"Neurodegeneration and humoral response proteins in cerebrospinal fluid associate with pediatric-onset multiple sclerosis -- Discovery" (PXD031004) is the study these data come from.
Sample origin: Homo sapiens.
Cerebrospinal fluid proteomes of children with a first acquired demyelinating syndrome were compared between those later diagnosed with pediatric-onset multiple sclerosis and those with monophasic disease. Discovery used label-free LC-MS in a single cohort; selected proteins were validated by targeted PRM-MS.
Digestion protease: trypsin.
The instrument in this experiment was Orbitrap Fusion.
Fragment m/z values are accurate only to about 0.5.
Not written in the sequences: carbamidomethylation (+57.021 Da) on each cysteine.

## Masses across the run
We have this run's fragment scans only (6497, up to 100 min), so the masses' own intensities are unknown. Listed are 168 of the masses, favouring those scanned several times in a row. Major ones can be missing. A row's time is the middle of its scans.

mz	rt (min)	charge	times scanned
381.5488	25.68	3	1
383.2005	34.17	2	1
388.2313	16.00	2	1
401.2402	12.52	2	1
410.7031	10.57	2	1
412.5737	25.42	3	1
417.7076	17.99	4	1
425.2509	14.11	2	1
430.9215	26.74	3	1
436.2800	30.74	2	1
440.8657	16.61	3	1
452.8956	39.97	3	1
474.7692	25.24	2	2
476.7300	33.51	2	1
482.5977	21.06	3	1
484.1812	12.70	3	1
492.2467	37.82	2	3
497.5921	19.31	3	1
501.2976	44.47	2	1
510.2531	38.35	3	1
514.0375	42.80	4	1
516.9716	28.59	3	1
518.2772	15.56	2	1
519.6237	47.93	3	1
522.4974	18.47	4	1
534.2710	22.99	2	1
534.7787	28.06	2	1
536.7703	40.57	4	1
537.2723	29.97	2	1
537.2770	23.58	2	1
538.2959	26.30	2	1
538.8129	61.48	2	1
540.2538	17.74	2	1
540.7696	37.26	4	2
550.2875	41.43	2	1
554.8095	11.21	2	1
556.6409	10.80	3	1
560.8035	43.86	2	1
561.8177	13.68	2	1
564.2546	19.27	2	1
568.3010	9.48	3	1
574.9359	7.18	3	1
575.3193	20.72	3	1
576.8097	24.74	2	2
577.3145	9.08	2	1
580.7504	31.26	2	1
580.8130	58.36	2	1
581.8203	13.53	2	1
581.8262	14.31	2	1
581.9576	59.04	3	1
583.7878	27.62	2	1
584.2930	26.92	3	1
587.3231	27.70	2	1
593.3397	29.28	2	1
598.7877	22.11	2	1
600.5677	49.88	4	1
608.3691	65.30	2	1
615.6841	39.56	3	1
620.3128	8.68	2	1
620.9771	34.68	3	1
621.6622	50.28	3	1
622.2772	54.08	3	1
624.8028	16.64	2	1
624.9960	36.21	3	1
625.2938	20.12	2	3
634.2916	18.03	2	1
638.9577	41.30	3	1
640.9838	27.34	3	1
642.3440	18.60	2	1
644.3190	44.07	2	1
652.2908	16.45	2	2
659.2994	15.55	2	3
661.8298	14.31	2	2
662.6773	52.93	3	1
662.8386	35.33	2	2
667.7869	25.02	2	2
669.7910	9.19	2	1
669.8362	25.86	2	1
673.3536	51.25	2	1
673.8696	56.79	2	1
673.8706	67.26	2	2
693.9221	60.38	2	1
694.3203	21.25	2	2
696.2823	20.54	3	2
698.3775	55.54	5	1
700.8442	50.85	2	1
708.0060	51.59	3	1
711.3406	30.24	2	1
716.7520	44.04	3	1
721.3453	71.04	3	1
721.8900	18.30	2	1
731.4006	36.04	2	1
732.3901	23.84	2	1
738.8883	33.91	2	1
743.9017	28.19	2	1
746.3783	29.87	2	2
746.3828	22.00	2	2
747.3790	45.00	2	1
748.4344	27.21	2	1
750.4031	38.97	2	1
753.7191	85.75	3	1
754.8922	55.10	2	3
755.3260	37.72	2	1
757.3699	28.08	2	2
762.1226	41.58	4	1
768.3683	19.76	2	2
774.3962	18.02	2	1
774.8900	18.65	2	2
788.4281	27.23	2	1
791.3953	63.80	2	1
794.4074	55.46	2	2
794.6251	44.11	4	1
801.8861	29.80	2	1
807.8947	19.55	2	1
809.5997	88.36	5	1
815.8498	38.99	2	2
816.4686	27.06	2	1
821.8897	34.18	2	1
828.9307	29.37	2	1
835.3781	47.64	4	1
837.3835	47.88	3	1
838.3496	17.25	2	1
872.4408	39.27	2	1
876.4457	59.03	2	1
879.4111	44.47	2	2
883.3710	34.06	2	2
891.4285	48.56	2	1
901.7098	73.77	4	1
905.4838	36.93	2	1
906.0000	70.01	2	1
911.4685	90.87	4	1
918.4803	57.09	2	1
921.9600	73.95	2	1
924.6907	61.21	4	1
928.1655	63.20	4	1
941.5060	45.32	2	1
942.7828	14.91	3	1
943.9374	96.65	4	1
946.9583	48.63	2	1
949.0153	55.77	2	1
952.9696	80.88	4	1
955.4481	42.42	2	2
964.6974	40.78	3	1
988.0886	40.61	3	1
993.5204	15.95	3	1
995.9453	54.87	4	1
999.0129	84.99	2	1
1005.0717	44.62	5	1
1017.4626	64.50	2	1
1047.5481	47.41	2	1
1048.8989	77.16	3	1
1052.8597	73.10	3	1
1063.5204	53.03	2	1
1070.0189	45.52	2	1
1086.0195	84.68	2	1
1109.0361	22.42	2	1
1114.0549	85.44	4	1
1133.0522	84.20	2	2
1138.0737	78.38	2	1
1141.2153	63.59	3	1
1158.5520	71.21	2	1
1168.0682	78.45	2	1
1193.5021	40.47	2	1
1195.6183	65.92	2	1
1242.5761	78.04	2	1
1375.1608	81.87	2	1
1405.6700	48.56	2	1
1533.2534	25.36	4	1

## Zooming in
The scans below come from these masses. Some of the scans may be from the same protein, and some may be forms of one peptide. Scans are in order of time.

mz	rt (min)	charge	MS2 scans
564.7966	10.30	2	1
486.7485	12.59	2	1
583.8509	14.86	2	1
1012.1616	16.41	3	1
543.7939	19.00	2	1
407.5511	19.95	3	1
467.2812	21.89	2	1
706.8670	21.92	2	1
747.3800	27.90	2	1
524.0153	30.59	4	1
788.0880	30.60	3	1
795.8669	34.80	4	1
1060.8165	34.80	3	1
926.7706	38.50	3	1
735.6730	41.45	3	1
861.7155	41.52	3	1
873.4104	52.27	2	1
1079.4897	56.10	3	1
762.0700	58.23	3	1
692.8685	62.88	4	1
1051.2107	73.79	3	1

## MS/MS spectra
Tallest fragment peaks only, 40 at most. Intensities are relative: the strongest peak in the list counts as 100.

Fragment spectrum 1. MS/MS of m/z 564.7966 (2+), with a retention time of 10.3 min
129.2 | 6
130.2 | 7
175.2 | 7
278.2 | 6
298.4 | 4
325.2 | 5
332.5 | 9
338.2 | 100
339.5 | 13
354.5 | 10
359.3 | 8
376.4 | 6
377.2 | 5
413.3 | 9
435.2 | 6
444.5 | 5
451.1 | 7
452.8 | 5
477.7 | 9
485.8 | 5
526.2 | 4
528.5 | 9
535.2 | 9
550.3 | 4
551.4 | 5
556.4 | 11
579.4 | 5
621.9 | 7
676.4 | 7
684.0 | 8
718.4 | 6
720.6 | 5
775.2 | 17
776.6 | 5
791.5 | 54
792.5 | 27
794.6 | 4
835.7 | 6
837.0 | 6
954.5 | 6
Annotated peaks: 175.2 = y1 +R, 338.2 = y2 +Y, 550.3 = y4 +PD, 579.4 = b5, 676.4 = b6 +P, 791.5 = b7 +D, 435.2 = y3-H2O, 325.2 = b3-H2O, 129.2 = a1, 551.4 = a5, 477.7 = b8 2+ or y8-H2O 2+, 792.5 = b7 13C
Shortlist:
  RVSVHPDYR - 75%
  another sequence or form - 25%
From: Complement C1r subcomponent (C1R, P00736), if the peptide is right

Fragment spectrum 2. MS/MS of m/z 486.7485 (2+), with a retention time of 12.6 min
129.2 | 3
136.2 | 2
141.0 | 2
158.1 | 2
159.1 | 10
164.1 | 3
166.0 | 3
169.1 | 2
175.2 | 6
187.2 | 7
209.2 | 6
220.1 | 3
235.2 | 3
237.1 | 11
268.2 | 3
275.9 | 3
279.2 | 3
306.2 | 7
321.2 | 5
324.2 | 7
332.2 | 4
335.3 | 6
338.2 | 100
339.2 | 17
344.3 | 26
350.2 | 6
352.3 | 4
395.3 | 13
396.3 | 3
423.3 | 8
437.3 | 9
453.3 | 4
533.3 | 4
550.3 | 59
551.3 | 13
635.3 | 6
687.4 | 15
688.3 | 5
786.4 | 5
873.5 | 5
Annotated peaks: 175.2 = y1 +R, 338.2 = y2 +Y, 453.3 = y3 +D, 550.3 = y4 +P, 687.4 = y5 +H, 344.3 = y5 2+, 786.4 = y6 +V, 873.5 = y7 +S, 437.3 = y7 2+, 187.2 = b2 +VS, 423.3 = b4 +VH, 635.3 = b6 +PD, 158.1 = y1-NH3, 321.2 = y2-NH3, 533.3 = y4-NH3, 169.1 = b2-H2O, 268.2 = b3-H2O, 159.1 = a2, 395.3 = a4, 136.2 = imm. Y, 551.3 = y4 13C, 688.3 = y5 13C
Shortlist:
  VSVHPDYR - 99%
From: Complement C1r subcomponent (C1R, P00736)

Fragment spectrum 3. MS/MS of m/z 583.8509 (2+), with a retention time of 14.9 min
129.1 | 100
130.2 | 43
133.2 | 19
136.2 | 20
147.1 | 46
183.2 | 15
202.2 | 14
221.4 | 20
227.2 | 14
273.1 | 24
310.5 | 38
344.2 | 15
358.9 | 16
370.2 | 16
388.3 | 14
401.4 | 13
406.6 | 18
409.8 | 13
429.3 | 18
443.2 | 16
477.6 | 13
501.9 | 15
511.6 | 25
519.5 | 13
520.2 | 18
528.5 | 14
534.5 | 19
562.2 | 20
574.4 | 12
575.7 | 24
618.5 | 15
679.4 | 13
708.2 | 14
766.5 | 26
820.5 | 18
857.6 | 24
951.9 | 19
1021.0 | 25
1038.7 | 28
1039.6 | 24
Annotated peaks: 147.1 = y1 +K, 310.5 = y2 +Y, 766.5 = y6, 951.9 = y8 +GK, 1038.7 = y9 +S, 520.2 = y9 2+, 273.1 = b3 +KSG, 401.4 = b4 +K, 857.6 = b8, 129.1 = y1-H2O, 136.2 = imm. Y
Shortlist:
  KSGKPVFIYK - 99%
From: Receptor-type tyrosine-protein phosphatase R (PTPRR, Q15256)

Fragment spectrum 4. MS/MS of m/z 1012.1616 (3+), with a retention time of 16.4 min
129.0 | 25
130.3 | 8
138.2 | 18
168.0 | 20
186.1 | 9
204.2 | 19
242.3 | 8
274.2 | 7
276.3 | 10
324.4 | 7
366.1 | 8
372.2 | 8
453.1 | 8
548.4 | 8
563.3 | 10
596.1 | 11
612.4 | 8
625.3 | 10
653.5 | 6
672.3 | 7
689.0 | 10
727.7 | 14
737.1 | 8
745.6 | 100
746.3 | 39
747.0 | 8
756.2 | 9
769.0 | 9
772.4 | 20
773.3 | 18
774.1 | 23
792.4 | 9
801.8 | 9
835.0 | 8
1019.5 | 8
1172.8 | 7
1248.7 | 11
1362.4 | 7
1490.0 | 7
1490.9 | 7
Annotated peaks: none
Shortlist: no reliable match

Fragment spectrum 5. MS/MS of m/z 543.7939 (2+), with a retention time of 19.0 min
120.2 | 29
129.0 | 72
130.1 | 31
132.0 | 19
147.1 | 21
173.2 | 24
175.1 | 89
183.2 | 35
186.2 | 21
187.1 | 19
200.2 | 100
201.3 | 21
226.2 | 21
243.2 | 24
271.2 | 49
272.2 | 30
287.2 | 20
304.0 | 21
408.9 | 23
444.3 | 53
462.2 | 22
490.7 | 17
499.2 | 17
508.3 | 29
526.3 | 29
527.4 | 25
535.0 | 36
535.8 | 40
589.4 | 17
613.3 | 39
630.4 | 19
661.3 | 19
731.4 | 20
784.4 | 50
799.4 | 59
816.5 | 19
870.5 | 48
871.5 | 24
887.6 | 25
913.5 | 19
Annotated peaks: 175.1 = y1 +R, 287.2 = y4 2+ +ERL, 630.4 = y5 +G, 816.5 = y6 +W, 408.9 = y6 2+, 887.6 = y7 +A, 508.3 = y8 2+ +Q, 200.2 = b2 +AQ, 271.2 = b3 +A, 799.4 = b7, 870.5 = y7-NH3, 183.2 = b2-NH3, 243.2 = a3, 444.3 = y3 or y7 2+, 535.0 = precursor-H2O 2+, 871.5 = y7-NH3 13C
Shortlist:
  AQAWGERLR - 99%
From: Apolipoprotein E (APOE, P02649)

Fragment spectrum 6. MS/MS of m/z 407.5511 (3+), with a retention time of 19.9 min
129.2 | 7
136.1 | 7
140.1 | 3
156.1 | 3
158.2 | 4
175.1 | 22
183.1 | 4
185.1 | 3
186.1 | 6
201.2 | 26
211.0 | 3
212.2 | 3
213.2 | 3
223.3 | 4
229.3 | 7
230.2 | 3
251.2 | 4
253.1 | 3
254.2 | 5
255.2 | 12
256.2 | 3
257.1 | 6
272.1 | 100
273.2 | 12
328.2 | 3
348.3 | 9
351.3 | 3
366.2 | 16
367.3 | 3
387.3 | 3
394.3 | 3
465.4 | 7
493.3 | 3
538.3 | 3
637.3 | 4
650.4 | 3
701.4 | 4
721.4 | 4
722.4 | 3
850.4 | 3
Annotated peaks: 175.1 = y1 +R, 387.3 = y3 +DP, 637.3 = y5 +HI, 850.4 = y7 +NV, 721.4 = b7, 254.2 = y2-H2O, 255.2 = y2-NH3, 201.2 = a2, 272.1 = y2 or a3
Shortlist:
  VEAANVHIDPR - 99%
From: Cadherin-8 (CDH8, P55286)

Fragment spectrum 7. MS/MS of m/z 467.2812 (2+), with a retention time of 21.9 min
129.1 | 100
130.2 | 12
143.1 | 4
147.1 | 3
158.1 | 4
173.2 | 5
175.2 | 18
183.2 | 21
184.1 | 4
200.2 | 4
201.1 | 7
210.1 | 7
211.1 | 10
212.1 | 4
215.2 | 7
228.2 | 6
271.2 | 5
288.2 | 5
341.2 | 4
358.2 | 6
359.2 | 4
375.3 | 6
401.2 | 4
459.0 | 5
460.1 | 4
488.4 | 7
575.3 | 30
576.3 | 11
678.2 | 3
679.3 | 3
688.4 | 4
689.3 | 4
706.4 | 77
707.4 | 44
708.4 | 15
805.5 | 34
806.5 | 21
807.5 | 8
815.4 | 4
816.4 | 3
Annotated peaks: 175.2 = y1 +R, 375.3 = y3 +SI, 488.4 = y4 +I, 575.3 = y5 +S, 706.4 = y6 +M, 805.5 = y7 +V, 228.2 = b2 +KV, 158.1 = y1-NH3, 271.2 = y2-NH3, 358.2 = y3-NH3, 688.4 = y6-H2O, 689.3 = y6-NH3, 210.1 = b2-H2O, 211.1 = b2-NH3, 341.2 = b3-H2O, 200.2 = a2, 576.3 = y5 13C, 707.4 = y6 13C, 806.5 = y7 13C
Shortlist:
  KVMSISIR - 99%
From: Macrophage colony-stimulating factor 1 receptor (CSF1R, P07333)

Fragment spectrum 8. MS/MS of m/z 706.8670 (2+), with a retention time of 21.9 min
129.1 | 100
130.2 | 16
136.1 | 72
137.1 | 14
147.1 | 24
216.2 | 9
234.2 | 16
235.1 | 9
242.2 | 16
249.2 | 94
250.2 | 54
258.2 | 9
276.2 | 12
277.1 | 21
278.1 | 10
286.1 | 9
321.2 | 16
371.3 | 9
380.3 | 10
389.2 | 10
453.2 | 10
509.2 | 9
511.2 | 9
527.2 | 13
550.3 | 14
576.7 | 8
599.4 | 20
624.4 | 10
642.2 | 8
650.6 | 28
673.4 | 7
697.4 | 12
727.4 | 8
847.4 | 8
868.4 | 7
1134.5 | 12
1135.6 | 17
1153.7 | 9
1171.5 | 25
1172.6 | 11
Annotated peaks: 147.1 = y1 +K, 234.2 = y2 +S, 321.2 = y3 +S, 371.3 = b3 +VRD, 727.4 = b6 +VEK, 129.1 = y1-H2O, 216.2 = y2-H2O, 453.2 = b4-NH3, 599.4 = y5 or b5
Shortlist:
  VRDVEKSFMSSK - 90%
From: Dynamin-3 (DNM3, Q9UQ16)

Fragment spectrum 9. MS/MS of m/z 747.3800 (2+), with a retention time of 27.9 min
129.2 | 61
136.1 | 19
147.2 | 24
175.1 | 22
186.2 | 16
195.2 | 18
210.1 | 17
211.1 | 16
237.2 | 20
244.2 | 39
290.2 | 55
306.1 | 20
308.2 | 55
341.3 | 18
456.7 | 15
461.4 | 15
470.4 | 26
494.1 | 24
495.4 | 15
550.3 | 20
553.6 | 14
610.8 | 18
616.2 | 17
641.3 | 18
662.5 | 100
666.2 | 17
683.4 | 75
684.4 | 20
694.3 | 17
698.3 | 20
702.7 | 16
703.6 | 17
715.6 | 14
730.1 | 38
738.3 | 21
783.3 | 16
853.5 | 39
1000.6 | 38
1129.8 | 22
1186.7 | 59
Annotated peaks: 147.2 = y1 +K, 470.4 = y3 +YC, 698.3 = y5 +VE, 186.2 = b2 +QG, 683.4 = b7, 129.2 = y1-H2O, 290.2 = y2-NH3, 738.3 = precursor-H2O 2+, 136.1 = imm. Y, 684.4 = b7 13C
Shortlist:
  QGGPLMVIVEYCK - 90%
From: Vascular endothelial growth factor receptor 1 (FLT1, P17948)

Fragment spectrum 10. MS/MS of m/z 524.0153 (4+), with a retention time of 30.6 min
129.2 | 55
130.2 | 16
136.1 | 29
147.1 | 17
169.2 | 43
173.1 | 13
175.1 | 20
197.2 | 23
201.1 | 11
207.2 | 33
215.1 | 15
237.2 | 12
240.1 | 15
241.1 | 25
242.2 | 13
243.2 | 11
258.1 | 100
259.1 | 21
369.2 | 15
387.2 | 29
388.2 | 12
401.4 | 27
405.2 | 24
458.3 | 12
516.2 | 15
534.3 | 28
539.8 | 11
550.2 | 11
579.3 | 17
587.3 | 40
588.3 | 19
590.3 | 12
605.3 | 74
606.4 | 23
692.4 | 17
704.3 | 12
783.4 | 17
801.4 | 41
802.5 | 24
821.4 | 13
Annotated peaks: 175.1 = y1 +R, 405.2 = y3 +ET, 534.3 = y4 +E, 605.3 = y5 +A, 704.3 = y6 +V, 801.4 = y7 +P, 401.4 = y7 2+, 579.3 = b5, 821.4 = b7 +LE, 539.8 = b9 2+ +EQ, 258.1 = y2-H2O, 387.2 = y3-H2O, 783.4 = y7-H2O, 207.2 = a2, 587.3 = b10-H2O 2+ or y5-H2O, 692.4 = b6 or y12-H2O 2+, 136.1 = imm. Y, 606.4 = y5 13C, 802.5 = y7 13C
Shortlist:
  AYKSELEEQLTPVAEETR - 99%
From: Apolipoprotein E (APOE, P02649)

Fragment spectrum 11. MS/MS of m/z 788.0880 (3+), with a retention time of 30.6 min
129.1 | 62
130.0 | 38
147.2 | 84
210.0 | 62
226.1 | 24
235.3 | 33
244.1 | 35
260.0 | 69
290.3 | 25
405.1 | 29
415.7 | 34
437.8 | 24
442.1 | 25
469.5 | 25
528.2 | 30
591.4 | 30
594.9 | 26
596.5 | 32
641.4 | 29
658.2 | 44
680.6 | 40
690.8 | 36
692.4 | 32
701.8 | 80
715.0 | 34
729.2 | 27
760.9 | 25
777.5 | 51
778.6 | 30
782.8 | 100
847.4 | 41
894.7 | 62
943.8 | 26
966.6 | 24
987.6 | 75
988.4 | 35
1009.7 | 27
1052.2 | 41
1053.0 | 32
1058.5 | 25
Annotated peaks: 469.5 = b4, 641.4 = b6 or y11 2+
Shortlist:
  ELLLDGGALQALGPRAFAHCPR - 45%
  EVMLENYSHLVSLGIAFSKPK - 5%
  another sequence or form - 50%
More than one peptide fits the precursor and some of the fragments.
From: Chondroadherin-like protein (CHADL, Q6NUI6), if the peptide is right

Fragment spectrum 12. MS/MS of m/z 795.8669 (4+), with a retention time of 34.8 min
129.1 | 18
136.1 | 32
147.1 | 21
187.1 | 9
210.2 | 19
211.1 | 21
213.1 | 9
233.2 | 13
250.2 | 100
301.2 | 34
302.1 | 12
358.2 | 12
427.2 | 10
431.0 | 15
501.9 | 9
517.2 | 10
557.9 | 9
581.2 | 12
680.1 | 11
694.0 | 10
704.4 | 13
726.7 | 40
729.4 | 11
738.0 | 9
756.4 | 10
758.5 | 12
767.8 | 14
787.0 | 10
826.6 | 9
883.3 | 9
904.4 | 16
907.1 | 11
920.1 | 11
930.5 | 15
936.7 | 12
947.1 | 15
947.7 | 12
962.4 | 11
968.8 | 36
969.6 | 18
Annotated peaks: 147.1 = y1 +K, 301.2 = y3 +PG, 756.4 = y7, 883.3 = y16 2+, 826.6 = y22 3+, 968.8 = y26 3+, 704.4 = b6, 129.1 = y1-H2O, 187.1 = y2-NH3, 358.2 = b3-NH3, 250.2 = a2, 136.1 = imm. Y
Shortlist:
  NYPSLELDKM[+15.9949]AHGYGEESEEERGLEPGK - 90%
From: Secretogranin-1 (CHGB, P05060)

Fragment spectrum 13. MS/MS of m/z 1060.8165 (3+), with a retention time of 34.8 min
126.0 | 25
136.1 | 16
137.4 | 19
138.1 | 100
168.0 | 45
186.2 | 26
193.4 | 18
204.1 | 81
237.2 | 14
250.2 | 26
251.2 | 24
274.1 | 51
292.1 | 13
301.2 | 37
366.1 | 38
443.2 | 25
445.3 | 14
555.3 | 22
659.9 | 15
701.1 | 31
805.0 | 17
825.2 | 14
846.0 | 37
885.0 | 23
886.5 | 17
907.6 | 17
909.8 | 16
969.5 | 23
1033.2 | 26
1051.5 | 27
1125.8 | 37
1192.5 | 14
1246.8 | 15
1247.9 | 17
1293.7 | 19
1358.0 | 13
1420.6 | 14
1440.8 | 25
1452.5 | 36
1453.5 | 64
Annotated peaks: 204.1 = y2 +GK, 301.2 = y3 +P, 443.2 = y8 2+, 1452.5 = y26 2+, 1440.8 = b25 2+, 186.2 = y2-H2O, 846.0 = y15-H2O 2+, 445.3 = b4-NH3, 250.2 = a2, 136.1 = imm. Y
Shortlist:
  NYPSLELDKM[+15.9949]AHGYGEESEEERGLEPGK - 60%
  another sequence or form - 40%
From: Secretogranin-1 (CHGB, P05060), if the peptide is right

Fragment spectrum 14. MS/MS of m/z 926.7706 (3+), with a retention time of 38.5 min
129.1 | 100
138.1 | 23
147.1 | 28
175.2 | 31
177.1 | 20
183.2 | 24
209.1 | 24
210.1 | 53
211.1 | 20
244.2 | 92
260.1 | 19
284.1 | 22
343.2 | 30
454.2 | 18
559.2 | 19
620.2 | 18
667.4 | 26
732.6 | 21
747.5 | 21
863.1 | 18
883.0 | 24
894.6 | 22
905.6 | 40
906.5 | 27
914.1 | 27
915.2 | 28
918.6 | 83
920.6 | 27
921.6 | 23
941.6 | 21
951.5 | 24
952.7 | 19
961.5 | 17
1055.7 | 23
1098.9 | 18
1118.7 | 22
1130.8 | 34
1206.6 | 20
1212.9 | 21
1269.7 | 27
Annotated peaks: 175.2 = y1 +R, 1055.7 = y9, 1269.7 = y11 +VD, 1130.8 = y20 2+, 260.1 = b4 2+, 951.5 = b8, 905.6 = y16-H2O 2+, 210.1 = b2-H2O, 1206.6 = a11
Shortlist:
  KVQYESSEPADFKVDEDGM[+15.9949]VYAVR - 90%
From: Cadherin-2 (CDH2, P19022)

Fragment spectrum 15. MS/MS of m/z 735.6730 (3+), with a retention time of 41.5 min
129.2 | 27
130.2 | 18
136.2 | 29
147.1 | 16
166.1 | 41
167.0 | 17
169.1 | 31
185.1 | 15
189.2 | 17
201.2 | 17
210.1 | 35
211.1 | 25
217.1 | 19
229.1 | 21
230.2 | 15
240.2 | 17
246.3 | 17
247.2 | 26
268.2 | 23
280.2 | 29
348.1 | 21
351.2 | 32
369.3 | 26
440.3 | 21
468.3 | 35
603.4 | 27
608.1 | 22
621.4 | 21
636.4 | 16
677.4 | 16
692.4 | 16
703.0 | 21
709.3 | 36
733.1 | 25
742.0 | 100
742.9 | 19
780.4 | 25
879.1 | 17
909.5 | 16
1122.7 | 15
Annotated peaks: 147.1 = y1 +K, 608.1 = y6, 709.3 = y7 +T, 780.4 = y8 +A, 909.5 = y9 +E, 742.0 = y14 2+, 201.2 = b2 +EA, 369.3 = b4 +PA, 468.3 = b5 +V, 129.2 = y1-H2O, 280.2 = b3-H2O, 351.2 = b4-H2O, 440.3 = a5, 136.2 = imm. Y
Shortlist:
  EAPAVPSAPPSYEEATSGEGMK - 90%
From: Protein lifeguard 2 (FAIM2, Q9BWQ8)

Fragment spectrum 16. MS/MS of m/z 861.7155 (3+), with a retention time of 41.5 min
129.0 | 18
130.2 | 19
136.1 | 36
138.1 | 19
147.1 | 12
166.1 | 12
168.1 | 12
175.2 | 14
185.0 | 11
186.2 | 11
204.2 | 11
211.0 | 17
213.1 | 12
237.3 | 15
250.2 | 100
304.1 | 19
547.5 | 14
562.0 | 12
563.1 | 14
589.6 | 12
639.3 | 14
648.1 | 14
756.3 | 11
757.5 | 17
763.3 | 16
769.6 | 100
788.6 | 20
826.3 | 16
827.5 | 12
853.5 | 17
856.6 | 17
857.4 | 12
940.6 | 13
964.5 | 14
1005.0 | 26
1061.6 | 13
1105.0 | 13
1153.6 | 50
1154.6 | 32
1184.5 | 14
Annotated peaks: 175.2 = y1 +R, 304.1 = y2 +E, 964.5 = y8, 1184.5 = y10 +GY, 826.3 = y14 2+, 940.6 = y16 2+ +LD, 1005.0 = y17 2+ +E, 1061.6 = y18 2+ +L, 1105.0 = y19 2+ +S, 1153.6 = y20 2+ +P, 769.6 = y20 3+, 250.2 = a2, 136.1 = imm. Y
Shortlist:
  NYPSLELDKMAHGYGEESEEER - 99%
From: Secretogranin-1 (CHGB, P05060)

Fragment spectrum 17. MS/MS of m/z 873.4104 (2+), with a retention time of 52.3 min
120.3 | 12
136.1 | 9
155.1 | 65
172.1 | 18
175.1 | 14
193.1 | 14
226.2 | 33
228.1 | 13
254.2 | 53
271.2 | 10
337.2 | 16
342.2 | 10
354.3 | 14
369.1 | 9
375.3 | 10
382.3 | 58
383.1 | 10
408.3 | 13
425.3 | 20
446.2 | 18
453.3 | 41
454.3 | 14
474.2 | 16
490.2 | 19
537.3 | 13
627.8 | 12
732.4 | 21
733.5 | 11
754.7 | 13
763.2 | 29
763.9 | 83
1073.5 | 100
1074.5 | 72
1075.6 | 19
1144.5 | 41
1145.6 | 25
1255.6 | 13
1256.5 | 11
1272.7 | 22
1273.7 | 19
Annotated peaks: 175.1 = y1 +R, 490.2 = y3 +WE, 732.4 = y5 +LE, 1073.5 = y8 +PED, 537.3 = y8 2+, 1144.5 = y9 +A, 1272.7 = y10 +Q, 375.3 = b4, 474.2 = b5 +V, 1255.6 = y10-NH3, 627.8 = y10-H2O 2+, 193.1 = a2, 446.2 = a5, 136.1 = imm. Y, 733.5 = y5 13C, 1074.5 = y8 13C, 1145.6 = y9 13C, 1273.7 = y10 13C
Shortlist:
  GYPGVQAPEDLEWER - 99%
From: Secretogranin-1 (CHGB, P05060)

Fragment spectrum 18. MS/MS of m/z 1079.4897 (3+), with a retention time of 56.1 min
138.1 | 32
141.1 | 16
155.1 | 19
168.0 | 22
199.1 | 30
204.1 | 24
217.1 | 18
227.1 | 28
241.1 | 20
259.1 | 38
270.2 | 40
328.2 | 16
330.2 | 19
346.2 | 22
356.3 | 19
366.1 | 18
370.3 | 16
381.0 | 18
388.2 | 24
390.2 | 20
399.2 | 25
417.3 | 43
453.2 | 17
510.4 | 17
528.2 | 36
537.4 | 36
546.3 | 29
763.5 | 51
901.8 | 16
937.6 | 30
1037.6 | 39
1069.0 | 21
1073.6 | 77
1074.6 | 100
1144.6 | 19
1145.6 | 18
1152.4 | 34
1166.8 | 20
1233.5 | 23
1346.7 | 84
Relative to scan 17, the neutral mass is about 1490.64 Da heavier. Shared peaks include scan 17's y8, y8 2+ and y9.
Annotated peaks: 1073.6 = y8, 537.4 = y8 2+, 1144.6 = y9 +A, 763.5 = y13 2+, 937.6 = y16 2+ +KGY, 1233.5 = y21 2+, 417.3 = b4, 546.3 = b5 +E, 141.1 = b2-H2O, 270.2 = b3-H2O, 399.2 = b4-H2O, 528.2 = b5-H2O
Shortlist:
  ASEEEPEYGEEIKGYPGVQAPEDLEWER - 90%
From: Secretogranin-1 (CHGB, P05060)

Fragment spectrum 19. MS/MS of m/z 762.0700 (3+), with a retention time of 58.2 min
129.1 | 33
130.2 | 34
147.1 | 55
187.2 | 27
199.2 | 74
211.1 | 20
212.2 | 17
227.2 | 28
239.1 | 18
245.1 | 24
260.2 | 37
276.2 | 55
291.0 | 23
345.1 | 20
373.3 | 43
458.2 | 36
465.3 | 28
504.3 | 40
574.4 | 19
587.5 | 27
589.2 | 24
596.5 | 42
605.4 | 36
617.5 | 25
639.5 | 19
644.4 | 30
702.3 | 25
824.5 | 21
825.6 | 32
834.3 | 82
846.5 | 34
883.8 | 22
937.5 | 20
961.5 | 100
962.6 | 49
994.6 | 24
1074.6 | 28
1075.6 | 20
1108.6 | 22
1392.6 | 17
Annotated peaks: 147.1 = y1 +K, 260.2 = y2 +I, 373.3 = y3 +L, 187.2 = y3 2+, 504.3 = y4 +M, 617.5 = y5 +I, 846.5 = y7 +ND, 961.5 = y8 +D, 1074.6 = y9 +L, 227.2 = b2 +II, 465.3 = b4 +TH, 937.5 = b8, 994.6 = b9 +G, 1108.6 = b10 +N, 605.4 = b11 2+ +T, 834.3 = b15 2+, 129.1 = y1-H2O, 596.5 = b11-H2O 2+, 199.2 = a2, 962.6 = y8 13C, 1075.6 = y9 13C
Shortlist:
  IITHPNFNGNTLDNDIMLIK via the M+1 peak - 90%
From: Trypsin (P00761, Sus scrofa), a common contaminant

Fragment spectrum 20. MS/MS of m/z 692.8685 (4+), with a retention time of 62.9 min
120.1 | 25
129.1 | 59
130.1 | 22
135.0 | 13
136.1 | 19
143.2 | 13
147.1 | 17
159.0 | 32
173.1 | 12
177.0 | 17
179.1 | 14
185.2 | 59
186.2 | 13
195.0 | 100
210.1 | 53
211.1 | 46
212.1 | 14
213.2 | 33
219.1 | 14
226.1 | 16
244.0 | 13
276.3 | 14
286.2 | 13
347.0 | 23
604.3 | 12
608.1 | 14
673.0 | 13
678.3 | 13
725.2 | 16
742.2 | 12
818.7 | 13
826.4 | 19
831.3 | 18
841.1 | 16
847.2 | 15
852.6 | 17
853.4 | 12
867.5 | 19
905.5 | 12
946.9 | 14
Annotated peaks: 147.1 = y1 +K, 678.3 = y6, 905.5 = y8 +VQ, 213.2 = b2 +VL, 604.3 = b11 2+, 129.1 = y1-H2O, 195.0 = b2-H2O, 185.2 = a2, 286.2 = a3, 159.0 = imm. W
Shortlist:
  VLTGNPRLDLQEINNWVQAQM[+15.9949]KGK - 90%
From: Pigment epithelium-derived factor (SERPINF1, P36955)

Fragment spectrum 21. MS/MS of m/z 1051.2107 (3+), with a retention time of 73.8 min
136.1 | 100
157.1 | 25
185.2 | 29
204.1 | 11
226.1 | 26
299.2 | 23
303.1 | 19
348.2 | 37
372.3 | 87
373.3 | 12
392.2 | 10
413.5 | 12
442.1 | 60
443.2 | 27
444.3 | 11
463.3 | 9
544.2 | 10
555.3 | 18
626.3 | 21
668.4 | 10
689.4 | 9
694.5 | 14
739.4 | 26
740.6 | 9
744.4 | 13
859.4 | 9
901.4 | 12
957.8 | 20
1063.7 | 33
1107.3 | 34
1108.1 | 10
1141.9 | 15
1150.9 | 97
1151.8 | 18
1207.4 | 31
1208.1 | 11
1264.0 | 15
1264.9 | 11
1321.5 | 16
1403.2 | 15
Annotated peaks: 372.3 = y3 +PQK, 544.2 = y5 +TA, 744.4 = y7 +TV, 859.4 = y8 +D, 555.3 = y15 3+, 901.4 = y16 2+ +H, 957.8 = y17 2+ +I, 1063.7 = y19 2+ +PD, 1107.3 = y20 2+ +S, 1150.9 = y21 2+ +S, 1207.4 = y22 2+ +I, 1264.0 = y23 2+ +L, 1321.5 = y24 2+ +D, 1403.2 = y25 2+ +Y, 185.2 = b2 +AL, 348.2 = b3 +Y, 626.3 = b5 +YD, 739.4 = b6 +L, 157.1 = a2, 136.1 = imm. Y, 373.3 = y3 13C, 740.6 = b6 13C
Shortlist:
  ALYYDLISSPDIHGTYKELLDTVTAPQK - 99%
From: Pigment epithelium-derived factor (SERPINF1, P36955)

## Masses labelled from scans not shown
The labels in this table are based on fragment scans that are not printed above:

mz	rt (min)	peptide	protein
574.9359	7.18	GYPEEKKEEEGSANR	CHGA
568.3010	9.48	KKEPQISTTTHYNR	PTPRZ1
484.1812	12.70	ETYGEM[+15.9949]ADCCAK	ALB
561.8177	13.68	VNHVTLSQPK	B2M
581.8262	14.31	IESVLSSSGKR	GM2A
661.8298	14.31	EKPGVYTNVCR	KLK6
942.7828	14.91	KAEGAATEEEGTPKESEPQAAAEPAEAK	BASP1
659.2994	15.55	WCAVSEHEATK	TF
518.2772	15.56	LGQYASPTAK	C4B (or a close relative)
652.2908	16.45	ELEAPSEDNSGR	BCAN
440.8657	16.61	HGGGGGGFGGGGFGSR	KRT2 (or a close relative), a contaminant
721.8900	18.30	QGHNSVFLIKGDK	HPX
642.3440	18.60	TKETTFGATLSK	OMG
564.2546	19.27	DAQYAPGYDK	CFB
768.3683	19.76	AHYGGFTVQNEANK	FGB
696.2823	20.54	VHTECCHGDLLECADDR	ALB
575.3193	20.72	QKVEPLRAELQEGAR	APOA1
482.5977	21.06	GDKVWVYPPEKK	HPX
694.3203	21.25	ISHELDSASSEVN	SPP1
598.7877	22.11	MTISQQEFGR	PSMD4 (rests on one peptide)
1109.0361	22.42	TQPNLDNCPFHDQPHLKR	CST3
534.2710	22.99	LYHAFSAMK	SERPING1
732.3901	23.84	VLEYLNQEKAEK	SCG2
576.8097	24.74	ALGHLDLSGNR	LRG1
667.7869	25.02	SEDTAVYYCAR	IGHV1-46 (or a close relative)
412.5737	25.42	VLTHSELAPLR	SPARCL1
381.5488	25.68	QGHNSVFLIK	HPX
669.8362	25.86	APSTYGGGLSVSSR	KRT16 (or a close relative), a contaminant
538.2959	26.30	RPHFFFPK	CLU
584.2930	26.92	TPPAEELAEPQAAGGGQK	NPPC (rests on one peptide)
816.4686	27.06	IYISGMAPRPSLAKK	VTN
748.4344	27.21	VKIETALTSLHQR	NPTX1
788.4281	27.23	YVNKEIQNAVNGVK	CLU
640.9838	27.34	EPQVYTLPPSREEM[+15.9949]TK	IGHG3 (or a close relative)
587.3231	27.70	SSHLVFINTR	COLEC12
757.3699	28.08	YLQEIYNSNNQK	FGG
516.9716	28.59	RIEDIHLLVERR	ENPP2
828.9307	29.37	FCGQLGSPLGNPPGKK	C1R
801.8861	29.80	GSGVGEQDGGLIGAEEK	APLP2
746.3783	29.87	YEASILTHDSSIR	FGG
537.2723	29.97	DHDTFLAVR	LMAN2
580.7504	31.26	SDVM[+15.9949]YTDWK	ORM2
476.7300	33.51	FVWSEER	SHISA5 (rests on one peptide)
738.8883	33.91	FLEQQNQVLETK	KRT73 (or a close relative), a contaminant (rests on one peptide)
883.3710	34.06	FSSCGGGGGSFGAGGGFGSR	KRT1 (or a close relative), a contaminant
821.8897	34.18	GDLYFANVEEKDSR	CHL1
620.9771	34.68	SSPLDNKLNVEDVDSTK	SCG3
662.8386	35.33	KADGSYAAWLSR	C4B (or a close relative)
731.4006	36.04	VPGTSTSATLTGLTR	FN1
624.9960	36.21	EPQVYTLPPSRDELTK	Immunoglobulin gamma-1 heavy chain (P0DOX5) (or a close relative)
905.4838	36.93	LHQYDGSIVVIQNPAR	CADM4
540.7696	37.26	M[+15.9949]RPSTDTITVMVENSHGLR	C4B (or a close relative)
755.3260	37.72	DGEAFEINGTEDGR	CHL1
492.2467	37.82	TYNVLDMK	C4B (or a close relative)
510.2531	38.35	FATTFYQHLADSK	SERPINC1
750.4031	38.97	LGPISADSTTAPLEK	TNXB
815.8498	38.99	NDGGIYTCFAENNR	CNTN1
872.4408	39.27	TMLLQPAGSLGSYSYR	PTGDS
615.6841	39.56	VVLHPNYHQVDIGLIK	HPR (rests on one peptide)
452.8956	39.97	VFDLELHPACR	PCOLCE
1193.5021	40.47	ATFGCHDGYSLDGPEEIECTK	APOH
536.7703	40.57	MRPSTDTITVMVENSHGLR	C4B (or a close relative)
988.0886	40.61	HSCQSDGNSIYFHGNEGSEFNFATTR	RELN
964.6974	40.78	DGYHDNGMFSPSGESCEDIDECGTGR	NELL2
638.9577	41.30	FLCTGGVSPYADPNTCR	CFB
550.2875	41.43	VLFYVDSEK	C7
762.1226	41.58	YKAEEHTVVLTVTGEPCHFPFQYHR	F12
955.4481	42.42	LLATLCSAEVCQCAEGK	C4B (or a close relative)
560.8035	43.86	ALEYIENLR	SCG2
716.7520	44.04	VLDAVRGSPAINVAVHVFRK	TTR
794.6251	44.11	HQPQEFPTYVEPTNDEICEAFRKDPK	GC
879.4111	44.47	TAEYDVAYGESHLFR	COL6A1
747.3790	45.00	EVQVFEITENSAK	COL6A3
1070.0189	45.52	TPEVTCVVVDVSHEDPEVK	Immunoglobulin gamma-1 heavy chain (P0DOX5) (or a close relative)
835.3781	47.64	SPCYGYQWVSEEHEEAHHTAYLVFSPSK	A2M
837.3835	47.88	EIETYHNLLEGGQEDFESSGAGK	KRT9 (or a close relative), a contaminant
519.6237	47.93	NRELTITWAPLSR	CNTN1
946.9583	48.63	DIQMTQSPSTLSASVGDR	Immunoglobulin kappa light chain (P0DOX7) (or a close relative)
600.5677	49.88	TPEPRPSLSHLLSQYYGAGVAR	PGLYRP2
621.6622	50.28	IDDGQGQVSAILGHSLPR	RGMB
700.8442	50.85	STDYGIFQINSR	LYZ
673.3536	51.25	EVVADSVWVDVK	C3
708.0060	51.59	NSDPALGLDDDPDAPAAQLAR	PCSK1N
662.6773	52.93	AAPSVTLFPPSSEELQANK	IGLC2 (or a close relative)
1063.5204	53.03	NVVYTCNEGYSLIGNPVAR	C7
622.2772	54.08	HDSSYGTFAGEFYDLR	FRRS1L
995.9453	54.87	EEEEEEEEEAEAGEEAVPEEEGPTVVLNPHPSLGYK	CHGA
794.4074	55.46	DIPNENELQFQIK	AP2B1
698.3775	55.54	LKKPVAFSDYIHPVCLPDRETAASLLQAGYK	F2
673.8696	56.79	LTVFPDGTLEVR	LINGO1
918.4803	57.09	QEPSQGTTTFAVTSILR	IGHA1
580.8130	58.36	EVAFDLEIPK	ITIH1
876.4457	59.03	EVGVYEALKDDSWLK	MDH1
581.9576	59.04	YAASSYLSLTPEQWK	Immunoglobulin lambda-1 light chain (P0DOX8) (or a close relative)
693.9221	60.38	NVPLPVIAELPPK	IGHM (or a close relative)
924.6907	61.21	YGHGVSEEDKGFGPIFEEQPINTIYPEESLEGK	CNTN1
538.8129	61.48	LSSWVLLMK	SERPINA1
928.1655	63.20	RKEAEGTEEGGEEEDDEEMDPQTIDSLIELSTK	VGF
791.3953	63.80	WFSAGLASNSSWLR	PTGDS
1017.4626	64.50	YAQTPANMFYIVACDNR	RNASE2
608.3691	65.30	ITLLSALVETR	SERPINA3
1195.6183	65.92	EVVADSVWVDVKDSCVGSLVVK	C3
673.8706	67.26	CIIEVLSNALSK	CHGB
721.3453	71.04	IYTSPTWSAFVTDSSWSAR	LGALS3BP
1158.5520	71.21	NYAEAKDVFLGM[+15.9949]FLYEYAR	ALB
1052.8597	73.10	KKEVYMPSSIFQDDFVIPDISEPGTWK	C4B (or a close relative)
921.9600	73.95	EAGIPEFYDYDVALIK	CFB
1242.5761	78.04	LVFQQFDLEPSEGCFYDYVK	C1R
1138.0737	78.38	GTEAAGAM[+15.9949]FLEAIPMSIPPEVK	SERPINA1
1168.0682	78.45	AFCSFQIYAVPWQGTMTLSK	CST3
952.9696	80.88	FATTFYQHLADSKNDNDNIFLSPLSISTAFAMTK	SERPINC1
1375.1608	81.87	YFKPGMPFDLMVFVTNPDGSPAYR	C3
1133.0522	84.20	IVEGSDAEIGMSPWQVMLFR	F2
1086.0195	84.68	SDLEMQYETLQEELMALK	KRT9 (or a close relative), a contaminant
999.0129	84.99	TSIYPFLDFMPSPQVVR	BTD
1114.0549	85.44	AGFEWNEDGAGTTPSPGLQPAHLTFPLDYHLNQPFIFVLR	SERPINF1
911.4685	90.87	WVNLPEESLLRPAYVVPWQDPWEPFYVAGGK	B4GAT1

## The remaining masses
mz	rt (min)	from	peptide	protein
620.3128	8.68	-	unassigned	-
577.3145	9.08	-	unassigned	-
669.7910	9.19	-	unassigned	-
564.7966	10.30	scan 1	RVSVHPDYR (uncertain)	C1R, if the peptide is right
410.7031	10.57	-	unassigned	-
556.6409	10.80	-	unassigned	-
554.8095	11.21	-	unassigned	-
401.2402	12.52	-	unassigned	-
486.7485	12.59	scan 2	VSVHPDYR	C1R
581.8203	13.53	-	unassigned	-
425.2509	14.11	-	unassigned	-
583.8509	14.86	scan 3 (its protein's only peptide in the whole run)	KSGKPVFIYK	PTPRR (rests on one peptide)
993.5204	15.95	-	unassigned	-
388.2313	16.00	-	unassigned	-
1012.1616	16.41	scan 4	unassigned	-
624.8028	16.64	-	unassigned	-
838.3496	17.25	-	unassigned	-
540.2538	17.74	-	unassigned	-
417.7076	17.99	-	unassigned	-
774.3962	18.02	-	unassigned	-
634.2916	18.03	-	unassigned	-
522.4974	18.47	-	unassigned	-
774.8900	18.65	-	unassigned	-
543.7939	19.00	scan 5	AQAWGERLR	APOE
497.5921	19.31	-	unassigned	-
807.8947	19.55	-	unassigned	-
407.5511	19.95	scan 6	VEAANVHIDPR	CDH8
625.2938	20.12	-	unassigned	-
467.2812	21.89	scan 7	KVMSISIR	CSF1R
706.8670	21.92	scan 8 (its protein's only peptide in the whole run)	VRDVEKSFMSSK	DNM3 (rests on one peptide)
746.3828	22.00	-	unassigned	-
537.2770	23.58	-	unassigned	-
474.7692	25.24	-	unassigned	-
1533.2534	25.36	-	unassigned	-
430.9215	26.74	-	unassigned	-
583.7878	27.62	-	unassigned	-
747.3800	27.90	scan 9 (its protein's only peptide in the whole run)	QGGPLMVIVEYCK	FLT1 (rests on one peptide)
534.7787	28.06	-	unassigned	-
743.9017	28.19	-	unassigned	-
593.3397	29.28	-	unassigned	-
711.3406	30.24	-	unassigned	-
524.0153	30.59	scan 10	AYKSELEEQLTPVAEETR	APOE
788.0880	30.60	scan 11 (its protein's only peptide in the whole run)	ELLLDGGALQALGPRAFAHCPR (only a guess)	CHADL, if the peptide is right (rests on one peptide)
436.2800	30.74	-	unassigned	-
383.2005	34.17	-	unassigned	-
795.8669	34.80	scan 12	NYPSLELDKM[+15.9949]AHGYGEESEEERGLEPGK	CHGB
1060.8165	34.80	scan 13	NYPSLELDKM[+15.9949]AHGYGEESEEERGLEPGK (uncertain)	CHGB, if the peptide is right
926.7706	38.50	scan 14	KVQYESSEPADFKVDEDGM[+15.9949]VYAVR	CDH2
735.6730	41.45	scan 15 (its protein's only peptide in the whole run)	EAPAVPSAPPSYEEATSGEGMK	FAIM2 (rests on one peptide)
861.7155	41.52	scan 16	NYPSLELDKMAHGYGEESEEER	CHGB
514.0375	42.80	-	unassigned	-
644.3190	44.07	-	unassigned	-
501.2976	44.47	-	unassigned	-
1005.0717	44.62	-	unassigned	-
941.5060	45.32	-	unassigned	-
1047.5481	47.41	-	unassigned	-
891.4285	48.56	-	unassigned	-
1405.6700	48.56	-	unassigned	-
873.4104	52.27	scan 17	GYPGVQAPEDLEWER	CHGB
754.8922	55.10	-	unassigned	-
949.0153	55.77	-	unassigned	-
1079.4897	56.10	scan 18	ASEEEPEYGEEIKGYPGVQAPEDLEWER	CHGB
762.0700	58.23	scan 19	IITHPNFNGNTLDNDIMLIK via the M+1 peak	Trypsin (P00761) of Sus scrofa, a contaminant
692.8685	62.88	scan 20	VLTGNPRLDLQEINNWVQAQM[+15.9949]KGK	SERPINF1
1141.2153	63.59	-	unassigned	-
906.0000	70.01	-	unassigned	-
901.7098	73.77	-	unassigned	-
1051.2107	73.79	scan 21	ALYYDLISSPDIHGTYKELLDTVTAPQK	SERPINF1
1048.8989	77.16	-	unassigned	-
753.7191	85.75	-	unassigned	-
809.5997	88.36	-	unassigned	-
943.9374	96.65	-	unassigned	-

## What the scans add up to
- Scans 5 and 10: 2 peptides of Apolipoprotein E (APOE, P02649). These scans cover residues 91-108 and 225-233 of its 317 residues.
- Scans 12, 16, 17 and 18: 4 peptides of Secretogranin-1 (CHGB, P05060). These scans cover residues 334-361 and 388-415 of its 677 residues. Scan 13 may belong here too.
- Scans 20 and 21: 2 peptides of Pigment epithelium-derived factor (SERPINF1, P36955). These scans cover residues 107-134 and 168-191 of its 418 residues.